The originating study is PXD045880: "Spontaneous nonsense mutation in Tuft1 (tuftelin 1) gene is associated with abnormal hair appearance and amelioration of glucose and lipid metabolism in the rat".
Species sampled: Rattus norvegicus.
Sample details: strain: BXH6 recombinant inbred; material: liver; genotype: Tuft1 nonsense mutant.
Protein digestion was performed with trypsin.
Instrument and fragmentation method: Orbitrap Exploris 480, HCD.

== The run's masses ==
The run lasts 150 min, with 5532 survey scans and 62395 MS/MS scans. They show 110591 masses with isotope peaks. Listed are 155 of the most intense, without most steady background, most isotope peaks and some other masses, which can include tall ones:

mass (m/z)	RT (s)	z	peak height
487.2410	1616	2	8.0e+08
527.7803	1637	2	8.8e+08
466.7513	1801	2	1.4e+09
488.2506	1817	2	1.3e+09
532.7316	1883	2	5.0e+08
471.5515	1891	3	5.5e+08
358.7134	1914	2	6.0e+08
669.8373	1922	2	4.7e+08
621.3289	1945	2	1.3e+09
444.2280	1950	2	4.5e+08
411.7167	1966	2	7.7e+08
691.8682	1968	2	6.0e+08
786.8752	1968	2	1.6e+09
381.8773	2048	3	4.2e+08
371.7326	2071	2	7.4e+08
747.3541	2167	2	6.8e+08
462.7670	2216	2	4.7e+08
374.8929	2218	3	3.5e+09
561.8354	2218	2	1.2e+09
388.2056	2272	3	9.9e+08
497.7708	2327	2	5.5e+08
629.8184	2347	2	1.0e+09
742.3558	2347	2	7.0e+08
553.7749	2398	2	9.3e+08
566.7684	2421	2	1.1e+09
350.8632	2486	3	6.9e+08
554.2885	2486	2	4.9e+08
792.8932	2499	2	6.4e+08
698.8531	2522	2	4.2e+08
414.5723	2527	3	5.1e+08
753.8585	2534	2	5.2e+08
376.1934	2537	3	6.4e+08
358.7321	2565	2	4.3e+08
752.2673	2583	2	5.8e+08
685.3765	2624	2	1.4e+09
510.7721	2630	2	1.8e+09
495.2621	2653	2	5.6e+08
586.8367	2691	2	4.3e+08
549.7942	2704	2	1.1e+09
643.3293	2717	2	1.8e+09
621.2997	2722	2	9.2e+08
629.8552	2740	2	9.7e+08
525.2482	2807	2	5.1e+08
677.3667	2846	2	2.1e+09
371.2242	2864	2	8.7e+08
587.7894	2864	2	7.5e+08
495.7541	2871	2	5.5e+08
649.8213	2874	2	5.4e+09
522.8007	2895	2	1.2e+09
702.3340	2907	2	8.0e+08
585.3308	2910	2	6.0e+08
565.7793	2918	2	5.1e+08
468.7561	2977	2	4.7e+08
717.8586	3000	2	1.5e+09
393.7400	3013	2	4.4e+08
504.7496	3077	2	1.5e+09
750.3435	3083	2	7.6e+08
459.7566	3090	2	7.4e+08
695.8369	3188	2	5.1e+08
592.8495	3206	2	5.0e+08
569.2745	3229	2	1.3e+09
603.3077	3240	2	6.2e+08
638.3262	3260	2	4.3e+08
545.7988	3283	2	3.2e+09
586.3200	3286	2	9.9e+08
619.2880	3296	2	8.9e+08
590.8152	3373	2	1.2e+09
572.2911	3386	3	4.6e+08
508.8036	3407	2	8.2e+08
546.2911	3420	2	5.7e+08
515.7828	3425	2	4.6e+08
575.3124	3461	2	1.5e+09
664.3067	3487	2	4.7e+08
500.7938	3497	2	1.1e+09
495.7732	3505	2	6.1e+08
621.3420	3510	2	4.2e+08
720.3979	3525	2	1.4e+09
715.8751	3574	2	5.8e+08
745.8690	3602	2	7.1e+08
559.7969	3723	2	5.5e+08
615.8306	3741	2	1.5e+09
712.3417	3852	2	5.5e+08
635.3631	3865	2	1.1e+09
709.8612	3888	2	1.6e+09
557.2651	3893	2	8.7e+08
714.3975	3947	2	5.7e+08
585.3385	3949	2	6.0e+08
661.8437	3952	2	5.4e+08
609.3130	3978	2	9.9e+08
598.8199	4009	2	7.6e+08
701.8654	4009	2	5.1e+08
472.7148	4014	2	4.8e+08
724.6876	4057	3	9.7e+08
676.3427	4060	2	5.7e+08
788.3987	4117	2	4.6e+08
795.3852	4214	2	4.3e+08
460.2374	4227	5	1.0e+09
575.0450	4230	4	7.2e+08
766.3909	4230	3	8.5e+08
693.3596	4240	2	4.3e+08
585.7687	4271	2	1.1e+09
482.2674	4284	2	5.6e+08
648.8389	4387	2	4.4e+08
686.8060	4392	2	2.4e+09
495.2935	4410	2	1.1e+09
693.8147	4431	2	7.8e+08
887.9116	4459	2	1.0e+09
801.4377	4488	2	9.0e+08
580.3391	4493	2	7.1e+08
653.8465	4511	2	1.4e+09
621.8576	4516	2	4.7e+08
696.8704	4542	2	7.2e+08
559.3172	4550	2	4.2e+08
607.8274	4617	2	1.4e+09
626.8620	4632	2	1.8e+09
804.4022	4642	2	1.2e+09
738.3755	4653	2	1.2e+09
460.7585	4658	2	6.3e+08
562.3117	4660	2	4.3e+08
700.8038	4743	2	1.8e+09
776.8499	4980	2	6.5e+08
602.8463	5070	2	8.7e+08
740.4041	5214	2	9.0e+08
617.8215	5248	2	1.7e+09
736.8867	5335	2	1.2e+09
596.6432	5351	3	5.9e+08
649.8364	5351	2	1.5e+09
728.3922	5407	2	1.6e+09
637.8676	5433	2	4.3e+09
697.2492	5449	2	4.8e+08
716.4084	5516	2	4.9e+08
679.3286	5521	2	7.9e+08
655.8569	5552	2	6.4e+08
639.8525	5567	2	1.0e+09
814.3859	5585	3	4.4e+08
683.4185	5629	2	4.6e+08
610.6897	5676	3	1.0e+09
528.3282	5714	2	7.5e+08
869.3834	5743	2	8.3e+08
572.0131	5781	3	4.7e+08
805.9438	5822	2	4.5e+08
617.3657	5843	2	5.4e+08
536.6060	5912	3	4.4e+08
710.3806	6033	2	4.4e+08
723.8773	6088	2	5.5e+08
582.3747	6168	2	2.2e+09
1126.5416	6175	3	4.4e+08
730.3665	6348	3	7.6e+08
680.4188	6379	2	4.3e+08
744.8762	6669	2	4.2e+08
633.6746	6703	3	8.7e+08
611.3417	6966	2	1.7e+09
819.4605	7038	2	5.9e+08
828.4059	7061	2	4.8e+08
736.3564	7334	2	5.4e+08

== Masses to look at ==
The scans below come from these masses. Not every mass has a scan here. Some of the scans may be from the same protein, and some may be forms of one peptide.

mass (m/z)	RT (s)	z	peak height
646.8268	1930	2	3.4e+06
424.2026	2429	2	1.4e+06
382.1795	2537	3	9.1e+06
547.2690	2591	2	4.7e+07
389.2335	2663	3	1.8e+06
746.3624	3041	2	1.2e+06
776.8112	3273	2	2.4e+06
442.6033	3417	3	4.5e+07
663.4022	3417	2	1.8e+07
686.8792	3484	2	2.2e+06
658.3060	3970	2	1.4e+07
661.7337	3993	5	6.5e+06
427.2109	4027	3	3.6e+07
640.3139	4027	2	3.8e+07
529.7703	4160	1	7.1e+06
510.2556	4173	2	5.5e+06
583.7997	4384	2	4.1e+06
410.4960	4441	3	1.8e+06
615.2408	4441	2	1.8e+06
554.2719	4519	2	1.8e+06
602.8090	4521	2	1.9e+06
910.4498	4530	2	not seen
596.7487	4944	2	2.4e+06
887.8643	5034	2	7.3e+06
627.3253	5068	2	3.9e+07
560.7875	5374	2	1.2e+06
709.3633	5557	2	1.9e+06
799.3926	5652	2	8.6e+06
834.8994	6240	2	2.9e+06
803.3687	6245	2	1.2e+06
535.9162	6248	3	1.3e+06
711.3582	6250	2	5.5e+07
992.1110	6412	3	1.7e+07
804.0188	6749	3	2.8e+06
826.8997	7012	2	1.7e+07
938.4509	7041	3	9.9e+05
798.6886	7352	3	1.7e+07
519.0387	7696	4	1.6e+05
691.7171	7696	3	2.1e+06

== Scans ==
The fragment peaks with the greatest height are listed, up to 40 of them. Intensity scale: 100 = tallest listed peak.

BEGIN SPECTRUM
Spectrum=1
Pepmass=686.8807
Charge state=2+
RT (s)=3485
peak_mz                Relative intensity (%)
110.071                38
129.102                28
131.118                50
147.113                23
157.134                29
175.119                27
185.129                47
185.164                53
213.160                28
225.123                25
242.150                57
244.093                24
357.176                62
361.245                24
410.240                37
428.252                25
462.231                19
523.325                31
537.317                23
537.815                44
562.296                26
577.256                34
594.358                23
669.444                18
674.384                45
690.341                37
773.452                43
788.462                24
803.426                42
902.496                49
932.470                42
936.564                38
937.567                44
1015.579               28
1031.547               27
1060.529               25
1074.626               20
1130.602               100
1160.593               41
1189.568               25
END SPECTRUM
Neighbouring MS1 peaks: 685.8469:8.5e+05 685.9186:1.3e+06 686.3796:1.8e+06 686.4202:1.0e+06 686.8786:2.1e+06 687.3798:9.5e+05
Rank 1: VIENELIQASTR
ID confidence: 90%
Other possibilities: none close
From: T-cell activation inhibitor, mitochondrial (Tcaim, P0DKR2)
Ion assignments:
- 175.119: y1
- 185.164: a2
- 213.160: b2
- 562.296: y5
- 788.462: y7
- 1031.547: y9
- 1160.593: y10
Another precursor seems to contribute: LQDLEVANQTLK [z=2] - y1 147.113, b2 242.150, b3 357.176, y3 361.245, y6 674.384, y7 773.452, y8 902.496, y9 1015.579, y10 1130.602

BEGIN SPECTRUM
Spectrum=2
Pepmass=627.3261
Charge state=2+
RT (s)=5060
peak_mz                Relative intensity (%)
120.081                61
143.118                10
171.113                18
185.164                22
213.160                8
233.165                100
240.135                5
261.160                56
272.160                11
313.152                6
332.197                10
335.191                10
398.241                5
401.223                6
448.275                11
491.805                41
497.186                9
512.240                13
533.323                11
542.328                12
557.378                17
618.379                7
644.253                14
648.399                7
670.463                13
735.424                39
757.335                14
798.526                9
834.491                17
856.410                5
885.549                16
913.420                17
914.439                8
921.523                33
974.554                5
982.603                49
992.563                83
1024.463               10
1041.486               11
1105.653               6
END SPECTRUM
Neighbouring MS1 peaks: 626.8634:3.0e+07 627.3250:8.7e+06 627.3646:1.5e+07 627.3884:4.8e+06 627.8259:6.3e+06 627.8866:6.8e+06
Rank 1: LVQGVIFSC[Methylthio]GGK
ID confidence: 99%
Other possibilities: none close
From: Long-chain-fatty-acid--CoA ligase 5 (Acsl5, O88813)
Ion assignments:
- 120.081: Imm-F
- 185.164: a2
- 213.160: b2
- 261.160: y3
- 398.241: b4
- 497.186: y5
- 512.240: y10-H2O^2
- 644.253: y6
- 757.335: y7
- 856.410: y8
- 913.420: y9
- 1024.463: y10-NH3
- 1041.486: y10
Another precursor seems to contribute: FLASVSTVLTSK [z=2] - b3 332.197, y3 335.191, y4 448.275, y7 735.424, y8 834.491, y9 921.523, y10 992.563, y11 1105.653

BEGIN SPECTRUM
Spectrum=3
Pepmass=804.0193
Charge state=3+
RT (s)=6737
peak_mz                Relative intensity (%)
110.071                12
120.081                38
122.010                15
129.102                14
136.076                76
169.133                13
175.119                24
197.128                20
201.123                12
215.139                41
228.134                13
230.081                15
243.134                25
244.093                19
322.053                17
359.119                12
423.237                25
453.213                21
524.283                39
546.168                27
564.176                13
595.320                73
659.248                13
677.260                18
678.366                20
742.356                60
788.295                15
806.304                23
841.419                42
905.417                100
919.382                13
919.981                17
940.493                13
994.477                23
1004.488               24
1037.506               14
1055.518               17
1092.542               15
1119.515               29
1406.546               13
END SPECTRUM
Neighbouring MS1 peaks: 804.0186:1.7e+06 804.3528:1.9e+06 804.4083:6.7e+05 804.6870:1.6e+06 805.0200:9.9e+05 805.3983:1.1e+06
Rank 1: ELC[Methylthio]DGLELENEDVYM[Oxidation]ATTFR
ID confidence: 99%
Other possibilities: none close
From: Cytosolic 10-formyltetrahydrofolate dehydrogenase (Aldh1l1, P28037)
Ion assignments:
- 120.081: Imm-F
- 136.076: Imm-Y
- 175.119: y1
- 215.139: a2
- 243.134: b2
- 244.093: int. EN
- 322.053: int. C[Methylthio]DG
- 359.119: int. NED
- 423.237: y3
- 453.213: y7^2
- 524.283: y4
- 546.168: b5-H2O
- 564.176: b5
- 595.320: y5
- 659.248: b6-H2O
- 677.260: b6
- 742.356: y6
- 788.295: b7-H2O
- 806.304: b7
- 841.419: y7-CH4SO
- 905.417: y7
- 919.382: b8
- 940.493: y8-CH4SO
- 1004.488: y8
- 1055.518: y9-CH4SO
- 1119.515: y9
- 1406.546: b12

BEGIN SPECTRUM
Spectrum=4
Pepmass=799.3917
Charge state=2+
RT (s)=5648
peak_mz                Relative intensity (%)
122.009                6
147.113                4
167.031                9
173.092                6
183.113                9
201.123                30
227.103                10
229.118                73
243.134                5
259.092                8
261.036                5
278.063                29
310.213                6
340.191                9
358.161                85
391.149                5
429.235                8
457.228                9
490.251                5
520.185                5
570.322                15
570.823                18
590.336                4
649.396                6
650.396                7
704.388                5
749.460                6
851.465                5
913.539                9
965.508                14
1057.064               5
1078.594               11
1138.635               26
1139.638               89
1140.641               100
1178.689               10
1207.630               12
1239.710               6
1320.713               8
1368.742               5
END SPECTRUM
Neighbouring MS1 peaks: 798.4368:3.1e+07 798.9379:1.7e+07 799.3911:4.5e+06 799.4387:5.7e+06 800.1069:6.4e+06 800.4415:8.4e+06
Rank 1: C[Methylthio]QLEINFNTLQTK
ID confidence: 99%
Other possibilities: none close
From: Alpha-actinin-4 (Actn4, Q9QXQ0) (or a close relative)
Ion assignments:
- 122.009: a1
- 147.113: y1
- 261.036: b2-NH3
- 278.063: b2
- 391.149: b3
- 520.185: b4
- 704.388: y6
- 851.465: y7
- 965.508: y8
- 1078.594: y9
- 1207.630: y10
- 1320.713: y11
Another precursor seems to contribute: VEEVPELPLVVEDK [z=2] - b2 229.118, b3 358.161, b4 457.228, y4 490.251, y10 1138.635

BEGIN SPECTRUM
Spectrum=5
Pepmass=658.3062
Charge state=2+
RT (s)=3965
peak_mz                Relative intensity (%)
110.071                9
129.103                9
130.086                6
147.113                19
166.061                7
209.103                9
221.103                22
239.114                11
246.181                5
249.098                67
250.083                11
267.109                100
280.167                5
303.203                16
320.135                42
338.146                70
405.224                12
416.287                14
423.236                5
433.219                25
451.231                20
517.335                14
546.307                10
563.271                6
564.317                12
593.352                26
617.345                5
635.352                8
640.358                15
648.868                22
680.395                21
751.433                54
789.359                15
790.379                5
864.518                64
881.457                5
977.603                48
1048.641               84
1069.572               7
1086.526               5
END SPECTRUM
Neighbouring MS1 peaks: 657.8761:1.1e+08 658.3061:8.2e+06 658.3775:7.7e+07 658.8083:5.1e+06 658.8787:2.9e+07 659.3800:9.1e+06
Rank 1: NDPSLPEPAC[Methylthio]VK
ID confidence: 90%
Other possibilities: none close
From: Asparagine--tRNA ligase, cytoplasmic (Nars1, F1LPV0)
Ion assignments:
- 129.103: y1-H2O
- 130.086: y1-NH3
- 147.113: y1
- 246.181: y2
- 338.146: y6-NH3^2
- 563.271: y5
- 789.359: y7
- 1086.526: y10
Another precursor seems to contribute: EHALLAYTLGVK [z=2] - b2 267.109, y3 303.203, y4 416.287, b4 451.231, y5 517.335, b6 635.352, y6 680.395, y7 751.433, y8 864.518, y9 977.603, y10 1048.641, b10 1069.572

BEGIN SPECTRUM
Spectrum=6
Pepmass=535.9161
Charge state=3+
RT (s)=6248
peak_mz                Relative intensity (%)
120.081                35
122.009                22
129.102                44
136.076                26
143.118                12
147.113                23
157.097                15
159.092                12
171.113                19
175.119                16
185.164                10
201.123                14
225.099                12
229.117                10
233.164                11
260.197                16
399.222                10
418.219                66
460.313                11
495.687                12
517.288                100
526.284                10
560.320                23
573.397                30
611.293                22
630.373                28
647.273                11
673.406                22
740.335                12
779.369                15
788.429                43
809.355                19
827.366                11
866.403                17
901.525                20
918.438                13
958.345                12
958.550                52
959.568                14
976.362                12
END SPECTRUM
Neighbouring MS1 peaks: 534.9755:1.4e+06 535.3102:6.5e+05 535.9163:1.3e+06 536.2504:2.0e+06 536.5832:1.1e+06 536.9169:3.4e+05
Rank 1: SHSWLESC[Methylthio]IVGWR
ID confidence: 99%
Other possibilities: none close
From: Mannose-1-phosphate guanylyltransferase catalytic subunit beta (Gmppb, A6I329)
Ion assignments:
- 129.102: int. VG-CO
- 157.097: int. VG
- 159.092: Imm-W
- 175.119: y1
- 225.099: b2
- 418.219: y3
- 517.288: y4
- 611.293: b5
- 630.373: y5
- 740.335: b6
- 779.369: y6
- 809.355: b7-H2O
- 827.366: b7
- 866.403: y7
- 976.362: b8

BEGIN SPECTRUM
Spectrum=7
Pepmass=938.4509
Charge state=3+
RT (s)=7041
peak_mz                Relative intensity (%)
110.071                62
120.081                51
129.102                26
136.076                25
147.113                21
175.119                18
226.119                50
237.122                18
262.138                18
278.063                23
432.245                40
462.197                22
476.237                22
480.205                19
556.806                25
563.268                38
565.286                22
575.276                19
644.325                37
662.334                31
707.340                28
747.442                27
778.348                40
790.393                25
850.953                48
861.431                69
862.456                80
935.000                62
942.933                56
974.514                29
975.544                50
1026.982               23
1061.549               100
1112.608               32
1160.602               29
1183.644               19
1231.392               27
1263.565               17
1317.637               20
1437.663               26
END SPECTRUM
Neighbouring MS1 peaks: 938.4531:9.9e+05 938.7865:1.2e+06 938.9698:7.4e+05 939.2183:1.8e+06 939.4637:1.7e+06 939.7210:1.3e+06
Rank 1: TYNTINPTDGSVIC[Methylthio]QVSLAQVSDVDK
ID confidence: 99%
Other possibilities: none close
From: Cytosolic 10-formyltetrahydrofolate dehydrogenase (Aldh1l1, P28037)
Ion assignments:
- 129.102: y1-H2O
- 136.076: Imm-Y
- 147.113: y1
- 237.122: a2
- 262.138: y2
- 278.063: int. C[Methylthio]Q
- 462.197: b4-H2O
- 476.237: y4
- 480.205: b4
- 563.268: y5
- 575.276: b5-H2O
- 644.325: y6-H2O
- 662.334: y6
- 707.340: b6
- 790.393: y7
- 861.431: y8
- 974.514: y9
- 1061.549: y10
- 1160.602: y11
- 1263.565: b12
- 1437.663: y13

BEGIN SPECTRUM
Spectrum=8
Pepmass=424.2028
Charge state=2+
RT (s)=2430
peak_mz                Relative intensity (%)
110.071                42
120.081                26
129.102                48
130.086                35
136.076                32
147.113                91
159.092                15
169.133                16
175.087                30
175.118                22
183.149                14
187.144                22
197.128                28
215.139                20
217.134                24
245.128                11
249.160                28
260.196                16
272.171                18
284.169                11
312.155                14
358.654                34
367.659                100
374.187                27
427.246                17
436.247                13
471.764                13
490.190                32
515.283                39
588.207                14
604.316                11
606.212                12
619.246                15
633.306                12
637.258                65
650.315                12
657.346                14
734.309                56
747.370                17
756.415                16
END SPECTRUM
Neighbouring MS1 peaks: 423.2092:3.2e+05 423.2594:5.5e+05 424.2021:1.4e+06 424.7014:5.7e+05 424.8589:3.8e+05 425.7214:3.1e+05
Rank 1: LPFC[Methylthio]GHK
ID confidence: 98%
Other possibilities: none close
From: WD repeat domain phosphoinositide-interacting protein 2 (Wipi2, Q6AY57)
Ion assignments:
- 110.071: Imm-H
- 120.081: Imm-F
- 129.102: y1-H2O
- 130.086: y1-NH3
- 147.113: y1
- 183.149: a2
- 217.134: int. PF-CO
- 245.128: int. PF
- 284.169: y2
- 367.659: y6^2
- 490.190: y4
- 588.207: int. PFC[Methylthio]GH
- 637.258: y5
- 734.309: y6

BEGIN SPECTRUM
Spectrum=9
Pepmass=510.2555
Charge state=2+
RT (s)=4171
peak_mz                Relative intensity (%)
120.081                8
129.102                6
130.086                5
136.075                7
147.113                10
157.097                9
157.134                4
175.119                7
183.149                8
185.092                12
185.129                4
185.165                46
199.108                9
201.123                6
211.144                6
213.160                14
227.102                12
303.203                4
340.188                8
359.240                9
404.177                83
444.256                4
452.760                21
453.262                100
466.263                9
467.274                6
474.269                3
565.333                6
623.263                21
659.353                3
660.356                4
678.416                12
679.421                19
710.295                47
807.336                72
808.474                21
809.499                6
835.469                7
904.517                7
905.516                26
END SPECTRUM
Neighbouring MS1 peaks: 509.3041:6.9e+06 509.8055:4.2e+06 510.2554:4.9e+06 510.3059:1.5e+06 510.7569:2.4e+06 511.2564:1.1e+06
Rank 1: VLPSC[Methylthio]DLAR
ID confidence: 99%
Other possibilities: none close
From: Dehydrogenase/reductase SDR family member 1 (Dhrs1, F7F1T8)
Ion assignments:
- 157.097: int. PS-CO
- 157.134: int. LA-CO
- 175.119: y1
- 185.092: int. PS
- 185.129: int. LA
- 185.165: a2
- 213.160: b2
- 359.240: y3
- 404.177: y7^2
- 474.269: y4
- 623.263: y5
- 710.295: y6
Another precursor seems to contribute: LPELVYGVK [z=2] - y1 147.113, b2 211.144, y3 303.203, b3 340.188, y4 466.263, y5 565.333, y6 678.416, y8 904.517

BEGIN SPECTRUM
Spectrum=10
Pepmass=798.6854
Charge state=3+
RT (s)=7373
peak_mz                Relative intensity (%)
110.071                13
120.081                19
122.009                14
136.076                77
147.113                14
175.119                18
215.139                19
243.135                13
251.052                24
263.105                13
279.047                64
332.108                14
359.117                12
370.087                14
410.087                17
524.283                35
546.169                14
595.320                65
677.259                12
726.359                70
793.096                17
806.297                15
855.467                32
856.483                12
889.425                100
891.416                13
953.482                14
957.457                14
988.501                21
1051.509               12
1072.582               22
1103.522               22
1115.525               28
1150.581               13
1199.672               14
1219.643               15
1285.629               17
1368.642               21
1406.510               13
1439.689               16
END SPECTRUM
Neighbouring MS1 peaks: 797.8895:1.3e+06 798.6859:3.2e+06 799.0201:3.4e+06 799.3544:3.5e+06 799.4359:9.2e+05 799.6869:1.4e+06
Relative to scan 3, this peptide measures about 16.00 Da lighter. The peaks in common include scan 3's b2, b6, b7, y1, y4 and y5. Shifted by that mass: scan 3's y6 to 726.359, y7 to 889.425, y8 to 988.501, y9 to 1103.522.
Rank 1: ELC[Methylthio]DGLELENEDVYMATTFR
ID confidence: 99%
Other possibilities: none close
From: Cytosolic 10-formyltetrahydrofolate dehydrogenase (Aldh1l1, P28037)
Ion assignments:
- 120.081: Imm-F
- 136.076: Imm-Y
- 175.119: y1
- 215.139: a2
- 243.135: b2
- 359.117: int. NED
- 524.283: y4
- 546.169: b5-H2O
- 595.320: y5
- 677.259: b6
- 726.359: y6
- 806.297: b7
- 889.425: y7
- 988.501: y8
- 1103.522: y9
Another precursor seems to contribute: C[Methylthio]EMASTGEVAC[Methylthio]FGEGIHTAFLK [z=3] - y1 147.113, b2 279.047, b3 410.087, y10 1072.582, y11 1219.643, y12 1368.642, y13 1439.689

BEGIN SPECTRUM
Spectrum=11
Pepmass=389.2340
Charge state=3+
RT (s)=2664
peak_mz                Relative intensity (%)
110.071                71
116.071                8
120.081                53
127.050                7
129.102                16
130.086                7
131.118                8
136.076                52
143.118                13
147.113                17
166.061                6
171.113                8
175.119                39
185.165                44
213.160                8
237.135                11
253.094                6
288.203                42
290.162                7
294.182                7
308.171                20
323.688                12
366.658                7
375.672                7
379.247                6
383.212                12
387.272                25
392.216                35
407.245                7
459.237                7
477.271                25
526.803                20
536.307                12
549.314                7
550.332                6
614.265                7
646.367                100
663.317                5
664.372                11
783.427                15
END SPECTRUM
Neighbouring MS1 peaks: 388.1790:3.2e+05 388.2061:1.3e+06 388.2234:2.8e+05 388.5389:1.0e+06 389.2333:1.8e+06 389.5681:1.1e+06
Rank 1: IVAVHPQFVR
ID confidence: 99%
Other possibilities: none close
From: Vacuolar protein sorting-associated protein 41 homolog (Vps41, A0A8I5ZWM9)
Ion assignments:
- 110.071: Imm-H
- 120.081: Imm-F
- 143.118: int. VA-CO
- 171.113: int. VA
- 175.119: y1
- 185.165: a2
- 213.160: b2
- 237.135: int. VH
- 308.171: int. AVH
- 323.688: y5^2
- 392.216: y6^2
- 477.271: y8^2
- 526.803: y9^2
- 549.314: y4
- 646.367: y5
- 783.427: y6

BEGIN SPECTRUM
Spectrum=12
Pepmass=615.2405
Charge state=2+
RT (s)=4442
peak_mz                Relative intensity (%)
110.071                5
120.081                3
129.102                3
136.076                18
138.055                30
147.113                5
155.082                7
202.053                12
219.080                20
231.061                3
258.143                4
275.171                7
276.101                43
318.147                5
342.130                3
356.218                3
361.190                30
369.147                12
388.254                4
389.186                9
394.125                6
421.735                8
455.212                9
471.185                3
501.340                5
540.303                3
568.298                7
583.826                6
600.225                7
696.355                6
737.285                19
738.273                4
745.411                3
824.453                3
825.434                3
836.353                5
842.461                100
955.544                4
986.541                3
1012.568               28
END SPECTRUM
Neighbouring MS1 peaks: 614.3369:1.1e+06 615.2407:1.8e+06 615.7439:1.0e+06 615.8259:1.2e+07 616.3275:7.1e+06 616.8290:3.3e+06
Rank 1: DDYVHEFC[Methylthio]R
ID confidence: 99%
Other possibilities: none close
From: NEDD8-activating enzyme E1 regulatory subunit (rCG_39117, A6JXV3)
Ion assignments:
- 110.071: Imm-H
- 120.081: Imm-F
- 136.076: Imm-Y
- 231.061: b2
- 369.147: y5^2
- 394.125: b3
- 471.185: y3
- 600.225: y4
- 737.285: y5
- 836.353: y6
Another precursor seems to contribute: AM[Oxidation]GLPEDLIQK [z=2] - y1 147.113, b2 219.080, y2 275.171, b3 276.101, y3 388.254, b4 389.186, y4 501.340, y6 745.411, y7 842.461, y8 955.544, y9 1012.568

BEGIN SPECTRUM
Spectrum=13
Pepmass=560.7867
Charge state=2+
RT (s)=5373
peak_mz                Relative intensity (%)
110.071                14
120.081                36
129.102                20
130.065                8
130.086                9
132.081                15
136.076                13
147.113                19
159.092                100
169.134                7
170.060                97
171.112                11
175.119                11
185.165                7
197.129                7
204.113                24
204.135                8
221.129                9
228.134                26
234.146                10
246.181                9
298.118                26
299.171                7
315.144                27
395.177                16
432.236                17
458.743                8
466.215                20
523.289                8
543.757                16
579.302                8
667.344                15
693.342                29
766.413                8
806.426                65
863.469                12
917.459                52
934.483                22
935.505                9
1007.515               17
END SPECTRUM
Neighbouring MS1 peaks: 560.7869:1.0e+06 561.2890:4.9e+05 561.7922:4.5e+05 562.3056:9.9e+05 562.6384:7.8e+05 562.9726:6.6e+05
Rank 1: WQINIAC[Methylthio]VK
ID confidence: 99%
Other possibilities: none close
From: C4b-binding protein alpha chain (C4bpa, Q63514)
Ion assignments:
- 129.102: y1-H2O
- 130.086: y1-NH3
- 147.113: y1
- 159.092: Imm-W
- 228.134: int. IN
- 246.181: y2
- 298.118: b2-NH3
- 299.171: int. NIA
- 315.144: b2
- 395.177: y3
- 466.215: y4
- 579.302: y5
- 693.342: y6
- 806.426: y7
- 917.459: y8-NH3
- 934.483: y8

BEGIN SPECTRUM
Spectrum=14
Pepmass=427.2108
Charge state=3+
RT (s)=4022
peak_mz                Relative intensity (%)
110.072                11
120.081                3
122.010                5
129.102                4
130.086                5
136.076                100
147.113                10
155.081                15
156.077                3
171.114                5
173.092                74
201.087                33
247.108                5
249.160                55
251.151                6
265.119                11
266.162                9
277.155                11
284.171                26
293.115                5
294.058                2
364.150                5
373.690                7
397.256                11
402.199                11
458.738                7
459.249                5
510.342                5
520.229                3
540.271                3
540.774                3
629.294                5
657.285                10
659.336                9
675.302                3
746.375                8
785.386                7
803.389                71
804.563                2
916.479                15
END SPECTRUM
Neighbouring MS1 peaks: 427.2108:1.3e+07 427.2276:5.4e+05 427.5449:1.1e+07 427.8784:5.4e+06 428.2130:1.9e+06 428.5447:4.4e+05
Rank 1: AEYLGSC[Methylthio]LLHK
ID confidence: 99%
Other possibilities: none close
From: Long-chain-fatty-acid--CoA ligase 5 (Acsl5, O88813)
Ion assignments:
- 110.072: Imm-H
- 129.102: y1-H2O
- 130.086: y1-NH3
- 136.076: Imm-Y
- 147.113: y1
- 171.114: int. LG
- 173.092: a2
- 201.087: b2
- 249.160: int. YL-CO
- 251.151: int. LH
- 265.119: int. EY-CO
- 266.162: y2-H2O
- 277.155: int. YL
- 284.171: y2
- 293.115: int. EY
- 294.058: int. GSC[Methylthio]
- 364.150: b3
- 373.690: y6^2
- 397.256: y3
- 402.199: y7^2
- 458.738: y8^2
- 510.342: y4
- 540.271: y9^2
- 540.774: y9^2+i
- 659.336: y5
- 746.375: y6
- 785.386: y7-H2O
- 803.389: y7
- 916.479: y8

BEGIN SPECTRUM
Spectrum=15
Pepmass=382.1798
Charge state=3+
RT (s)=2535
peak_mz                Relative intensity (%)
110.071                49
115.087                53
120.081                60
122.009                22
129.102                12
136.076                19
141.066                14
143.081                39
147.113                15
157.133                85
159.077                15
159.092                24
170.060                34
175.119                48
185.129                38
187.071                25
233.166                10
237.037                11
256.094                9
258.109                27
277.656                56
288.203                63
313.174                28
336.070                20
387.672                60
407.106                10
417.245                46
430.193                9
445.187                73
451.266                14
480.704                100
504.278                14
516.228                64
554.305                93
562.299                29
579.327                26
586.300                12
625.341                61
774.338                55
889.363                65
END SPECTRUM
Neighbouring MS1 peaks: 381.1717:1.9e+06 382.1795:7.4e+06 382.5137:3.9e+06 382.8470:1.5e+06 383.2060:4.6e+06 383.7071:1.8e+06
Rank 1: LAADC[Methylthio]AHELR
ID confidence: 99%
Other possibilities: none close
From: Dehydrogenase/reductase SDR family member 1 (Dhrs1, F7F1T8)
Ion assignments:
- 110.071: Imm-H
- 115.087: int. AA-CO
- 143.081: int. AA
- 157.133: a2
- 159.077: int. AD-CO
- 175.119: y1
- 185.129: b2
- 187.071: int. AD
- 258.109: int. AAD
- 277.656: y4^2
- 288.203: y2
- 313.174: y5^2
- 336.070: int. ADC[Methylthio]
- 387.672: y6^2
- 407.106: int. AADC[Methylthio]
- 417.245: y3
- 445.187: y7^2
- 480.704: y8^2
- 516.228: y9^2
- 554.305: y4
- 625.341: y5
- 774.338: y6
- 889.363: y7

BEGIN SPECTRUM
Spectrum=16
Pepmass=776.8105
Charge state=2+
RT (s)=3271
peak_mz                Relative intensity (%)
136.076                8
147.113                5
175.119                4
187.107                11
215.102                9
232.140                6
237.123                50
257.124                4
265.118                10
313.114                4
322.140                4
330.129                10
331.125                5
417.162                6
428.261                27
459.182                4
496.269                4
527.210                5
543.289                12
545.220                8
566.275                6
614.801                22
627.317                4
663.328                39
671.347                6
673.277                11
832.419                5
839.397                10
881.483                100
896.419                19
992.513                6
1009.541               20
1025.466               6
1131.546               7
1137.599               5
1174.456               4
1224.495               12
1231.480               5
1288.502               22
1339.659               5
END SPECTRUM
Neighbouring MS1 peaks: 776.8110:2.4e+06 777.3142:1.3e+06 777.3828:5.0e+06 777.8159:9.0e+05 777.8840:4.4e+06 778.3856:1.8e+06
Rank 1: TYGGC[Methylthio]EGPDAM[Oxidation]YVK
ID confidence: 99%
Other possibilities: none close
From: Elongin-C (Eloc, P83941)
Ion assignments:
- 136.076: Imm-Y
- 147.113: y1
- 237.123: a2
- 265.118: b2
- 322.140: b3
- 627.317: y5
- 832.419: y8-CH4SO
- 839.397: y7
- 896.419: y8
- 1025.466: y9
- 1174.456: y10
- 1224.495: y12-CH4SO
- 1231.480: y11
- 1288.502: y12

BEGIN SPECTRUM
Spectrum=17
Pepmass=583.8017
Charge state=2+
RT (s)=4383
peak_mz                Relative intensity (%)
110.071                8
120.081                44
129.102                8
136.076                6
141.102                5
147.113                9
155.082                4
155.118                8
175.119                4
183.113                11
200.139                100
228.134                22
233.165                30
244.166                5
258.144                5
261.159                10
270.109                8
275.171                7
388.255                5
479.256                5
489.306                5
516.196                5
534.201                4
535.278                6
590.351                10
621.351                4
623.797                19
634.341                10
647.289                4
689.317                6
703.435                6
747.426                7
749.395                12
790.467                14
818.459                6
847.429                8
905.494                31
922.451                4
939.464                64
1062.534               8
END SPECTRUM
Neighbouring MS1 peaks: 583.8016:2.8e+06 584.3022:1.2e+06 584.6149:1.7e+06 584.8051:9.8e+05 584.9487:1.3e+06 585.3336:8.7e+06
Rank 1: NIC[Methylthio]SLTTIQK
ID confidence: 99%
Other possibilities: none close
From: WD repeat domain phosphoinositide-interacting protein 2 (Wipi2, Q6AY57)
Ion assignments:
- 129.102: y1-H2O
- 147.113: y1
- 200.139: a2
- 228.134: b2
- 258.144: y2-NH3
- 275.171: y2
- 388.255: y3
- 489.306: y4
- 590.351: y5
- 703.435: y6
- 790.467: y7
- 939.464: y8
Another precursor seems to contribute: FLSAIVSSVDK [z=2] - b2 261.159, y6 634.341, y7 747.426, y8 818.459, y9 905.494

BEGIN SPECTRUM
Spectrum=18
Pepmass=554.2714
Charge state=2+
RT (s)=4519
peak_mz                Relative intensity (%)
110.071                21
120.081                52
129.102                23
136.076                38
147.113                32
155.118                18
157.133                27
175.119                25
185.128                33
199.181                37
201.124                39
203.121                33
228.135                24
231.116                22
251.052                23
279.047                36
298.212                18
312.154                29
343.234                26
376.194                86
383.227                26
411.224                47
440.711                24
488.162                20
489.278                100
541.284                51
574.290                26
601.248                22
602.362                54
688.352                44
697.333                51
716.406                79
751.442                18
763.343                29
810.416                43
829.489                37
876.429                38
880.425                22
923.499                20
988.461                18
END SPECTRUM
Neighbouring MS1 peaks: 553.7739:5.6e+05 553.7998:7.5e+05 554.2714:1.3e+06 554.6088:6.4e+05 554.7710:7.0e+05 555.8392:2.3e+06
Rank 1: EC[Methylthio]LNLLSNR
ID confidence: 99%
Other possibilities: none close
From: Metaxin (Mtx3, A0ABK0LPS2)
Ion assignments:
- 175.119: y1
- 251.052: a2
- 279.047: b2
- 376.194: y3
- 488.162: b4-H2O
- 489.278: y4
- 601.248: b5-H2O
- 602.362: y5
- 716.406: y6
- 829.489: y7

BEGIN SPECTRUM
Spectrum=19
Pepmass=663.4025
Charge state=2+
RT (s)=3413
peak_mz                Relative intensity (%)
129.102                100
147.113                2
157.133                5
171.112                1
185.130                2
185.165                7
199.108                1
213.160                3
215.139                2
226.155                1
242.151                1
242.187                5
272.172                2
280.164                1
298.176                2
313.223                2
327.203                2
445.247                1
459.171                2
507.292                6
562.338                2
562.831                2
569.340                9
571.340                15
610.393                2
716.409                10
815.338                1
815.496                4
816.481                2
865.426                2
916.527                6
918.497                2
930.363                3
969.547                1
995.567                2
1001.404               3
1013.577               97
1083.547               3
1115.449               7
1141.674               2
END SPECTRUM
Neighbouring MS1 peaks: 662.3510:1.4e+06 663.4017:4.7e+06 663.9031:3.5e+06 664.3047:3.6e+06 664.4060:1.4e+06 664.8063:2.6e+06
Rank 1: ALKPTVFPTVPR
ID confidence: 99%
Other possibilities: none close
From: Long-chain-fatty-acid--CoA ligase 5 (Acsl5, O88813)
Ion assignments:
- 157.133: a2
- 171.112: int. PT-CO
- 185.130: b2
- 199.108: int. PT
- 226.155: int. KP
- 242.187: int. LK
- 272.172: y2
- 280.164: int. PTV-H2O
- 298.176: int. PTV
- 313.223: b3
- 327.203: int. KPT
- 445.247: int. PTVF
- 507.292: y9^2
- 562.338: y10-H2O^2
- 562.831: y10-NH3^2
- 569.340: y5
- 571.340: y10^2
- 610.393: b6
- 716.409: y6
- 916.527: y8
- 995.567: y9-H2O
- 1013.577: y9
- 1141.674: y10

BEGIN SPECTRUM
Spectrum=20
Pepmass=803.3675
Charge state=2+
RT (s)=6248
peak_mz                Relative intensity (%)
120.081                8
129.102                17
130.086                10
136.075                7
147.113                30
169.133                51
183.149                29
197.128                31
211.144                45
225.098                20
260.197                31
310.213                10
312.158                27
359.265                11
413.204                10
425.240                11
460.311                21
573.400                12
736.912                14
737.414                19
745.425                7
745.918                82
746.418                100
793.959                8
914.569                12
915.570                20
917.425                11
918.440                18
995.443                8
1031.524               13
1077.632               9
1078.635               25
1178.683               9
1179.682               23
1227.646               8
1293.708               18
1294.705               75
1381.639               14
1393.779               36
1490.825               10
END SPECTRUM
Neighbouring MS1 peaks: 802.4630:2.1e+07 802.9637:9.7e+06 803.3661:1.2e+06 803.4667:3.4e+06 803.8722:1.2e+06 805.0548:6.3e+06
Rank 1: SHSWLESC[Methylthio]IVGWR
ID confidence: 60%
Other possibilities: none close
From: Mannose-1-phosphate guanylyltransferase catalytic subunit beta (Gmppb, A6I329), if the peptide is right
Ion assignments:
- 225.098: b2
- 995.443: y8
- 1381.639: y11
Another precursor seems to contribute: IPVDTYNNILTVLK [z=2] - y1 147.113, b2 211.144, y2 260.197, b3 310.213, y3 359.265, b4 425.240, y4 460.311, y5 573.400, y8 914.569, y9 1077.632, y10 1178.683, y11 1293.708

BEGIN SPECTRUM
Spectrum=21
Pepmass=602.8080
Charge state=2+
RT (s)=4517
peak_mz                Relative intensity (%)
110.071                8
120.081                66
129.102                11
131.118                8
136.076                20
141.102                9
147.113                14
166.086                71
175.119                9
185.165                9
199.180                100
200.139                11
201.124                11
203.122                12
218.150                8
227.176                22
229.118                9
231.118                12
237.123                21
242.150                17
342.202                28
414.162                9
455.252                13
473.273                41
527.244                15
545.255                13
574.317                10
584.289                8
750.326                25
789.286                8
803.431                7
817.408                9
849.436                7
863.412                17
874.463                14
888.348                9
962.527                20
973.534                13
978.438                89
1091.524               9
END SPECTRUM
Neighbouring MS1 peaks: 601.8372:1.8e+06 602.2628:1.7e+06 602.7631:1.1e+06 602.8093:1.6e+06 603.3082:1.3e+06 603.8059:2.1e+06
Rank 1: LIDLC[Methylthio]QPTQK
ID confidence: 99%
Other possibilities: none close
From: Structural maintenance of chromosomes protein 1A (Smc1a, Q9Z1M9)
Ion assignments:
- 129.102: y1-H2O
- 147.113: y1
- 199.180: a2
- 201.124: int. ID-CO
- 227.176: b2
- 229.118: int. ID
- 342.202: b3
- 473.273: y4
- 750.326: y6
- 863.412: y7
- 978.438: y8
- 1091.524: y9

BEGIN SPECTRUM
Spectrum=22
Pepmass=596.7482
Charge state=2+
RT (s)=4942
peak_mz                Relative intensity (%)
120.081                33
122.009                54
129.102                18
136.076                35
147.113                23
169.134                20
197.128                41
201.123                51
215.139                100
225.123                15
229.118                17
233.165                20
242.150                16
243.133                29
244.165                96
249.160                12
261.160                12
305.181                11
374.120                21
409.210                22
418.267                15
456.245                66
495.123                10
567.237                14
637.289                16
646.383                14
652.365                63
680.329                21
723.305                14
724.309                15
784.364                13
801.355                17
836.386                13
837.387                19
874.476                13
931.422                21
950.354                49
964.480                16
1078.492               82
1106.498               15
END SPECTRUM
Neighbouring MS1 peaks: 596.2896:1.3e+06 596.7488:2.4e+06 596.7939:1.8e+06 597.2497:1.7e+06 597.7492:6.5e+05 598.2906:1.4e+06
Rank 1: EIC[Methylthio]C[Methylthio]PVPDPK
ID confidence: 99%
Other possibilities: none close
From: C4b-binding protein alpha chain (C4bpa, Q63514)
Ion assignments:
- 129.102: y1-H2O
- 147.113: y1
- 169.134: int. PV-CO
- 197.128: int. PV
- 215.139: a2
- 225.123: b2-H2O
- 243.133: b2
- 244.165: y2
- 374.120: b3-H2O
- 409.210: int. PVPD
- 456.245: y4
- 495.123: int. C[Methylthio]C[Methylthio]PV
- 652.365: y6
- 801.355: y7
- 950.354: y8

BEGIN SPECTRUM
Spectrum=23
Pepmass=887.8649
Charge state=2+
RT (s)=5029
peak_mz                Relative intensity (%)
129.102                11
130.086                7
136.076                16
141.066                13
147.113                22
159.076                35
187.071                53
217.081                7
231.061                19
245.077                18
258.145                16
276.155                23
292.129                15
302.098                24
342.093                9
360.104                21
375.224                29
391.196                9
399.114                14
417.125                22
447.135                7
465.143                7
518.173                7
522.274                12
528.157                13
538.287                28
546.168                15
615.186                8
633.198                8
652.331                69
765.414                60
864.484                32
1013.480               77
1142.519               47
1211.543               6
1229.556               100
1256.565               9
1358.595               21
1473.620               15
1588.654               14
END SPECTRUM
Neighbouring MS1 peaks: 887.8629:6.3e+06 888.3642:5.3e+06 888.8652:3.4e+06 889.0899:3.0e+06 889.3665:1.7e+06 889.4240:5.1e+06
Rank 1: GEDDESEC[Methylthio]VINYVEK
ID confidence: 99%
Other possibilities: none close
From: Cytosolic 10-formyltetrahydrofolate dehydrogenase (Aldh1l1, P28037)
Ion assignments:
- 129.102: y1-H2O
- 130.086: y1-NH3
- 136.076: Imm-Y
- 147.113: y1
- 159.076: a2
- 187.071: b2
- 217.081: int. ES
- 231.061: int. DD
- 245.077: int. ED
- 258.145: y2-H2O
- 276.155: y2
- 302.098: b3
- 342.093: int. EDD-H2O
- 360.104: int. EDD
- 375.224: y3
- 391.196: int. INY
- 399.114: b4-H2O
- 417.125: b4
- 447.135: int. DDES
- 518.173: a5
- 528.157: b5-H2O
- 538.287: y4
- 546.168: b5
- 615.186: b6-H2O
- 633.198: b6
- 652.331: y5
- 765.414: y6
- 864.484: y7
- 1013.480: y8
- 1142.519: y9
- 1211.543: y10-H2O
- 1229.556: y10
- 1358.595: y11
- 1473.620: y12
- 1588.654: y13

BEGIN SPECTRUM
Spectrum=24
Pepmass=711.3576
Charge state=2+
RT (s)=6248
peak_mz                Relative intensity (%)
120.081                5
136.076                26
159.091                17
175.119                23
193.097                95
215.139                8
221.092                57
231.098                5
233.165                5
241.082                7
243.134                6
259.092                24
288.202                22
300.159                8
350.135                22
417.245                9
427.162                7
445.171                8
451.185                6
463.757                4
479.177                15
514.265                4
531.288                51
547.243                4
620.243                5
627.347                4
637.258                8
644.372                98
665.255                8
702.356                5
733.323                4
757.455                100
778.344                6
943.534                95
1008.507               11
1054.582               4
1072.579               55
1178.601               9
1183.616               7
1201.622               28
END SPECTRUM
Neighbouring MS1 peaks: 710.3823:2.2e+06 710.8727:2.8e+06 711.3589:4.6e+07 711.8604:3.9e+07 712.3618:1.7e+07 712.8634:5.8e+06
Rank 1: GYEEWLLNEIR
ID confidence: 99%
Other possibilities: none close
From: Alpha-actinin-4 (Actn4, Q9QXQ0) (or a close relative)
Ion assignments:
- 136.076: Imm-Y
- 159.091: Imm-W
- 175.119: y1
- 193.097: a2
- 215.139: int. EI-CO
- 221.092: b2
- 231.098: int. EE-CO
- 241.082: int. EE-H2O
- 243.134: int. EI
- 259.092: int. EE
- 288.202: y2
- 350.135: b3
- 417.245: y3
- 427.162: int. EEW-H2O
- 445.171: int. EEW
- 451.185: a4
- 463.757: y7-NH3^2
- 479.177: b4
- 514.265: y4-NH3
- 531.288: y4
- 627.347: y5-NH3
- 637.258: a5
- 644.372: y5
- 665.255: b5
- 702.356: precursor-H2O^2
- 757.455: y6
- 778.344: b6
- 943.534: y7
- 1072.579: y8
- 1183.616: y9-H2O
- 1201.622: y9

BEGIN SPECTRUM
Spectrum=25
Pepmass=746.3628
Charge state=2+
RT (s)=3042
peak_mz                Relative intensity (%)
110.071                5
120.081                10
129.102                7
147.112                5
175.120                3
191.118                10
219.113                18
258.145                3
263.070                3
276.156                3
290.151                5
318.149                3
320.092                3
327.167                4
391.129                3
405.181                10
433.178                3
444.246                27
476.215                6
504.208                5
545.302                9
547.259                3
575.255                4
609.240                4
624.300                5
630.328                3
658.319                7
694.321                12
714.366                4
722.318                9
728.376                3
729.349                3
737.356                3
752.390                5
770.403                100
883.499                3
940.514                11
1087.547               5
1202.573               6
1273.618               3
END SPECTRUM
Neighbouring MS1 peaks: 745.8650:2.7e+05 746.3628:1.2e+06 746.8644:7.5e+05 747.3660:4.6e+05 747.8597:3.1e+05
Rank 1: FAADM[Oxidation]GIPQTPAEK
ID confidence: 99%
Other possibilities: none close
From: Isoaspartyl peptidase/L-asparaginase (Asrgl1, Q8VI04)
Ion assignments:
- 120.081: Imm-F
- 129.102: y1-H2O
- 147.112: y1
- 191.118: a2
- 219.113: b2
- 258.145: y2-H2O
- 263.070: int. DM[Oxidation]
- 276.156: y2
- 290.151: b3
- 318.149: int. M[Oxidation]GI
- 320.092: int. DM[Oxidation]G
- 327.167: int. PQT
- 391.129: int. ADM[Oxidation]G
- 405.181: b4
- 433.178: int. DM[Oxidation]GI
- 444.246: y4
- 545.302: y5
- 609.240: b6
- 624.300: int. PQTPAE
- 658.319: b7-CH4SO
- 694.321: a7
- 714.366: precursor-CH4SO^2
- 722.318: b7
- 737.356: precursor-H2O^2
- 752.390: y7-H2O
- 770.403: y7
- 883.499: y8
- 940.514: y9
- 1087.547: y10
- 1202.573: y11
- 1273.618: y12

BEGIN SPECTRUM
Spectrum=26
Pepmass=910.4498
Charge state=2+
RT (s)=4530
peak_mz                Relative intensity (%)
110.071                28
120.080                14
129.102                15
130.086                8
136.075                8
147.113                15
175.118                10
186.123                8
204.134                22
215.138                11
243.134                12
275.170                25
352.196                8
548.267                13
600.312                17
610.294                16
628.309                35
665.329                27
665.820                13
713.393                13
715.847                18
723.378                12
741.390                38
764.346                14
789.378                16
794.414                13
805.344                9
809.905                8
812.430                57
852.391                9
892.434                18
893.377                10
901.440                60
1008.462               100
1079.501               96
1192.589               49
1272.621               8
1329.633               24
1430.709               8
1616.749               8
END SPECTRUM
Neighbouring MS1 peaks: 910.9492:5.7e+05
Rank 1: EIFTHLAPFSEASDAGK
ID confidence: 99%
Other possibilities: none close
From: DENN domain containing 10 (Dennd10, A0ABK0LUV8)
Ion assignments:
- 110.071: Imm-H
- 120.080: Imm-F
- 129.102: y1-H2O
- 130.086: y1-NH3
- 147.113: y1
- 186.123: y2-H2O
- 204.134: y2
- 215.138: a2
- 243.134: b2
- 275.170: y3
- 352.196: int. THL
- 548.267: y6
- 600.312: a5
- 610.294: b5-H2O
- 628.309: b5
- 665.329: y13^2
- 713.393: a6
- 715.847: b13^2
- 723.378: b6-H2O
- 741.390: b6
- 764.346: y8
- 789.378: y15^2
- 794.414: b7-H2O
- 812.430: b7
- 901.440: precursor-H2O^2
- 1008.462: y10
- 1079.501: y11
- 1192.589: y12
- 1272.621: b11
- 1329.633: y13
- 1430.709: b13
- 1616.749: b15

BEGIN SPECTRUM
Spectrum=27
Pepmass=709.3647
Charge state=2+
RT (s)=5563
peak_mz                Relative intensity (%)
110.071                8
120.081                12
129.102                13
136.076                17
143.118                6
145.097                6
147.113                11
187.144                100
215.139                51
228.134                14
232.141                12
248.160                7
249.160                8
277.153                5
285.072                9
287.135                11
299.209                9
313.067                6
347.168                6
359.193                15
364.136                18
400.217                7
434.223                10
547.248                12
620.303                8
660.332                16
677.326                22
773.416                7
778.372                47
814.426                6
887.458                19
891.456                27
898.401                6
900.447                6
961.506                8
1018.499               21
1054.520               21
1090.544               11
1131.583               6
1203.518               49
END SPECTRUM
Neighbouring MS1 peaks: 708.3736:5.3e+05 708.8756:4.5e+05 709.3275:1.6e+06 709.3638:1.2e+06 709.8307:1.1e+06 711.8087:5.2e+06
Rank 1: KEMGTPLADTPTR selected as M+1
ID confidence: 75%
Other possibilities: none close
Ion assignments:
- 547.248: b5
- 660.332: y6
- 773.416: y7
Another precursor seems to contribute: TLC[Methylthio]YITGWGETK [z=2] - y1 147.113, b2 215.139, y2 248.160, b3 364.136, y4 434.223, y5 620.303, y6 677.326, y7 778.372, y8 891.456, y9 1054.520, y10 1203.518

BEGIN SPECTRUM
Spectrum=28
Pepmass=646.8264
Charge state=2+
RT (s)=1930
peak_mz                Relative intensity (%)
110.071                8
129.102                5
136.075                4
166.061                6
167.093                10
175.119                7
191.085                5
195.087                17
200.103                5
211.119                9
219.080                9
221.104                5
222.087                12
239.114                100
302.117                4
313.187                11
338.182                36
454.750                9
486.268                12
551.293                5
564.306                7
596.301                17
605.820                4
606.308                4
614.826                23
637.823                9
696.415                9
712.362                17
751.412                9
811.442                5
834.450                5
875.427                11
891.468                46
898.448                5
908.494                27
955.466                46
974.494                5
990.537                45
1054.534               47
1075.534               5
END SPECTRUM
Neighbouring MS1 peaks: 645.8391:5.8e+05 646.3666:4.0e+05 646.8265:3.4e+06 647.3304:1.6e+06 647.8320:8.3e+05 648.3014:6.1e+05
Rank 1: THVGM[Oxidation]SIQTFR
ID confidence: 99%
Other possibilities: none close
From: Cytosolic 10-formyltetrahydrofolate dehydrogenase (Aldh1l1, P28037)
Ion assignments:
- 110.071: Imm-H
- 175.119: y1
- 211.119: a2
- 221.104: b2-H2O
- 239.114: b2
- 338.182: b3
- 551.293: y4
- 596.301: y10^2
- 614.826: precursor-CH4SO^2
- 637.823: precursor-H2O^2
- 751.412: y6
- 834.450: y7-CH4SO
- 891.468: y8-CH4SO
- 898.448: y7
- 955.466: y8
- 990.537: y9-CH4SO
- 1054.534: y9

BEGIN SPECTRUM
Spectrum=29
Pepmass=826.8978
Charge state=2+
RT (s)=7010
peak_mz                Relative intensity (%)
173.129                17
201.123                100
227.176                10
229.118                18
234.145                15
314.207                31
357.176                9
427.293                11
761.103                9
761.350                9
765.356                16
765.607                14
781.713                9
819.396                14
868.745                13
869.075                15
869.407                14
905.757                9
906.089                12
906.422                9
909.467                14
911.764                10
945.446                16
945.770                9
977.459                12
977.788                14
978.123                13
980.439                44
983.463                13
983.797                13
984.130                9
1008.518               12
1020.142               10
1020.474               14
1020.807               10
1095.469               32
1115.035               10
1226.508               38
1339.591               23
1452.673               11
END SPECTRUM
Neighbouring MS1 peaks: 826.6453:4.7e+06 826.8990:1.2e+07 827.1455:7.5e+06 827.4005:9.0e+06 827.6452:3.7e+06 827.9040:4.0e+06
Rank 1: TVILMDPFDDDLMK
ID confidence: 90%
Other possibilities: none close
From: Long-chain-fatty-acid--CoA ligase 5 (Acsl5, O88813)
Ion assignments:
- 173.129: a2
- 201.123: b2
- 227.176: int. IL
- 229.118: int. DL
- 314.207: b3
- 427.293: b4
- 980.439: y8
- 1095.469: y9
- 1226.508: y10
- 1339.591: y11
- 1452.673: y12

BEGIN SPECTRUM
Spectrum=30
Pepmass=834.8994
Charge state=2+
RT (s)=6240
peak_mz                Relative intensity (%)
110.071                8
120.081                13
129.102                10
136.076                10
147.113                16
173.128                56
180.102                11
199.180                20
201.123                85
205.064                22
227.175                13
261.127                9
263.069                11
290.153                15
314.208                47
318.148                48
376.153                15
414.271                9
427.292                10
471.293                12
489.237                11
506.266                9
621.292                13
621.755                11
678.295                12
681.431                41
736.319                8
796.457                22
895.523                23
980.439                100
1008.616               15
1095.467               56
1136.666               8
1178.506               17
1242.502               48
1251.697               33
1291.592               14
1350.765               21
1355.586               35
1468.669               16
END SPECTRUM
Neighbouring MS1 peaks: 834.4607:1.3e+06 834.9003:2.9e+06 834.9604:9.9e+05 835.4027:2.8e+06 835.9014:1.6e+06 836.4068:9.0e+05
Against scan 29, this peptide measures about 16.00 Da heavier. Shared peaks include scan 29's b2, b3, b4, y8 and y9. Shifted by that mass: that scan's y10 to 1242.502, y11 to 1355.586, y12 to 1468.669.
Rank 1: TVILM[Oxidation]DPFDDDLMK
ID confidence: 99%
Other possibilities: none close
From: Long-chain-fatty-acid--CoA ligase 5 (Acsl5, O88813)
Ion assignments:
- 120.081: Imm-F
- 129.102: y1-H2O
- 147.113: y1
- 173.128: a2
- 199.180: int. IL-CO
- 201.123: b2
- 227.175: int. IL
- 261.127: y2-NH3
- 263.069: int. M[Oxidation]D
- 314.208: b3
- 376.153: int. LM[Oxidation]D
- 427.292: b4
- 489.237: y4-NH3
- 506.266: y4
- 621.292: y5
- 621.755: y10^2
- 678.295: y11^2
- 736.319: y6
- 980.439: y8
- 1095.467: y9
- 1178.506: y10-CH4SO
- 1242.502: y10
- 1291.592: y11-CH4SO
- 1355.586: y11
- 1468.669: y12
Another precursor seems to contribute: M[Oxidation]GLVDQLVDPLGPGIK [z=2] - b2 205.064, b3 318.148, y4 414.271, y5 471.293, y7 681.431, y8 796.457, y9 895.523, y10 1008.616, y11 1136.666, y12 1251.697, y13 1350.765

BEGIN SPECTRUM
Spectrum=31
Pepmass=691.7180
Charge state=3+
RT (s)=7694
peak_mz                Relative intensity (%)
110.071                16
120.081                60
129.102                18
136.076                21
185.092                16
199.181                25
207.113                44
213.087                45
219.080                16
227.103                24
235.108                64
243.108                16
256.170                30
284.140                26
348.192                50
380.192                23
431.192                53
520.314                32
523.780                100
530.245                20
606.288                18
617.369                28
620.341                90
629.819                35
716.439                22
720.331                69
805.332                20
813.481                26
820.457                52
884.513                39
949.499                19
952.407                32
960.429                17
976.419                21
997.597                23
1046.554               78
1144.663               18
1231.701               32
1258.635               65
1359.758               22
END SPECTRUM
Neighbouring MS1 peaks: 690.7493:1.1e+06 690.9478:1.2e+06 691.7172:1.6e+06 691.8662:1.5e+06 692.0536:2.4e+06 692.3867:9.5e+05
Rank 1: SFLIGVVVPDPESLPSFAAK
ID confidence: 90%
Other possibilities: none close
From: Long-chain-fatty-acid--CoA ligase 5 (Acsl5, O88813)
Ion assignments:
- 120.081: Imm-F
- 129.102: y1-H2O
- 185.092: int. PS
- 207.113: a2
- 213.087: int. PD
- 227.103: int. PE
- 235.108: b2
- 348.192: b3
- 523.780: y10^2
- 617.369: b6
- 620.341: y6
- 629.819: y12^2
- 716.439: b7
- 820.457: y8
- 949.499: y9
- 1046.554: y10
- 1258.635: y12
Another precursor seems to contribute: M[Oxidation]AGFPPGMFPWE [z=2] - b2 219.080, y3 431.192, b8 805.332, b9 952.407, y8 960.429

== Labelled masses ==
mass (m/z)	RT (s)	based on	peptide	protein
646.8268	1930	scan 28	THVGM[Oxidation]SIQTFR	Aldh1l1
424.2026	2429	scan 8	LPFC[Methylthio]GHK	Wipi2
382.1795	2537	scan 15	LAADC[Methylthio]AHELR	Dhrs1
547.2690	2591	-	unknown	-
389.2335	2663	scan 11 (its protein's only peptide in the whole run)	IVAVHPQFVR	Vps41 (rests on one peptide)
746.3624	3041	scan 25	FAADM[Oxidation]GIPQTPAEK	Asrgl1
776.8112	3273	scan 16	TYGGC[Methylthio]EGPDAM[Oxidation]YVK	Eloc
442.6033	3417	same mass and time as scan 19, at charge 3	ALKPTVFPTVPR	Acsl5
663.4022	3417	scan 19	ALKPTVFPTVPR	Acsl5
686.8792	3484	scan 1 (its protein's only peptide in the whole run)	VIENELIQASTR	Tcaim (rests on one peptide)
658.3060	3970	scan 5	NDPSLPEPAC[Methylthio]VK	Nars1
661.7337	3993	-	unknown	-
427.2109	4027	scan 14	AEYLGSC[Methylthio]LLHK	Acsl5
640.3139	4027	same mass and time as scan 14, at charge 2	AEYLGSC[Methylthio]LLHK	Acsl5
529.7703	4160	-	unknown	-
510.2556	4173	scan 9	VLPSC[Methylthio]DLAR	Dhrs1
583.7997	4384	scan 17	NIC[Methylthio]SLTTIQK	Wipi2
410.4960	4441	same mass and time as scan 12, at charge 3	DDYVHEFC[Methylthio]R	NEDD8-activating enzyme E1 regulatory subunit (A6JXV3)
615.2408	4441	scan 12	DDYVHEFC[Methylthio]R	NEDD8-activating enzyme E1 regulatory subunit (A6JXV3)
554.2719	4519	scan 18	EC[Methylthio]LNLLSNR	Mtx3
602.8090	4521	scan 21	LIDLC[Methylthio]QPTQK	Smc1a
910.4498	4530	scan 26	EIFTHLAPFSEASDAGK	Dennd10
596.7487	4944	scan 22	EIC[Methylthio]C[Methylthio]PVPDPK	C4bpa
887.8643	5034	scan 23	GEDDESEC[Methylthio]VINYVEK	Aldh1l1
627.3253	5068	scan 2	LVQGVIFSC[Methylthio]GGK	Acsl5
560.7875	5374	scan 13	WQINIAC[Methylthio]VK	C4bpa
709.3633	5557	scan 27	KEMGTPLADTPTR selected as M+1 (uncertain)	-
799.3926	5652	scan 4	C[Methylthio]QLEINFNTLQTK	Actn4 (or a close relative)
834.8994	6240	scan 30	TVILM[Oxidation]DPFDDDLMK	Acsl5
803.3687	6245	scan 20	SHSWLESC[Methylthio]IVGWR (uncertain)	Gmppb, if the peptide is right
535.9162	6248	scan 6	SHSWLESC[Methylthio]IVGWR	Gmppb
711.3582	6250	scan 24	GYEEWLLNEIR	Actn4 (or a close relative)
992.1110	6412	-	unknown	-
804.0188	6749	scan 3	ELC[Methylthio]DGLELENEDVYM[Oxidation]ATTFR	Aldh1l1
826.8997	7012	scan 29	TVILMDPFDDDLMK	Acsl5
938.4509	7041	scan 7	TYNTINPTDGSVIC[Methylthio]QVSLAQVSDVDK	Aldh1l1
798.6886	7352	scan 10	ELC[Methylthio]DGLELENEDVYMATTFR	Aldh1l1
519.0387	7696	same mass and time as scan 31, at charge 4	SFLIGVVVPDPESLPSFAAK	Acsl5
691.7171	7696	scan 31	SFLIGVVVPDPESLPSFAAK	Acsl5

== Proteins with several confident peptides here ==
- Scans 2, 14, 19, 29, 30 and 31: 5 peptides of Long-chain-fatty-acid--CoA ligase 5 (Acsl5, O88813). These scans cover residues 115-125, 208-221, 314-325, 342-353 and 580-599 of its 683 residues.
- Scans 3, 7, 10, 23 and 28: 4 peptides of Cytosolic 10-formyltetrahydrofolate dehydrogenase (Aldh1l1, P28037). These scans cover residues 366-385, 397-411, 438-463 and 521-531 of its 902 residues.
- Scans 4 and 24: 2 peptides of Alpha-actinin-4 (Actn4, Q9QXQ0). These scans cover residues 351-363 and 396-406 of its 911 residues. Each could also come from a close relative.
- Scans 8 and 17: 2 peptides of WD repeat domain phosphoinositide-interacting protein 2 (Wipi2, Q6AY57). These scans cover residues 307-323 of its 445 residues.
- Scans 9 and 15: 2 peptides of Dehydrogenase/reductase SDR family member 1 (Dhrs1, F7F1T8). These scans cover residues 173-182 and 252-260 of its 313 residues.
- Scans 13 and 22: 2 peptides of C4b-binding protein alpha chain (C4bpa, Q63514). These scans cover residues 66-74 and 326-335 of its 558 residues.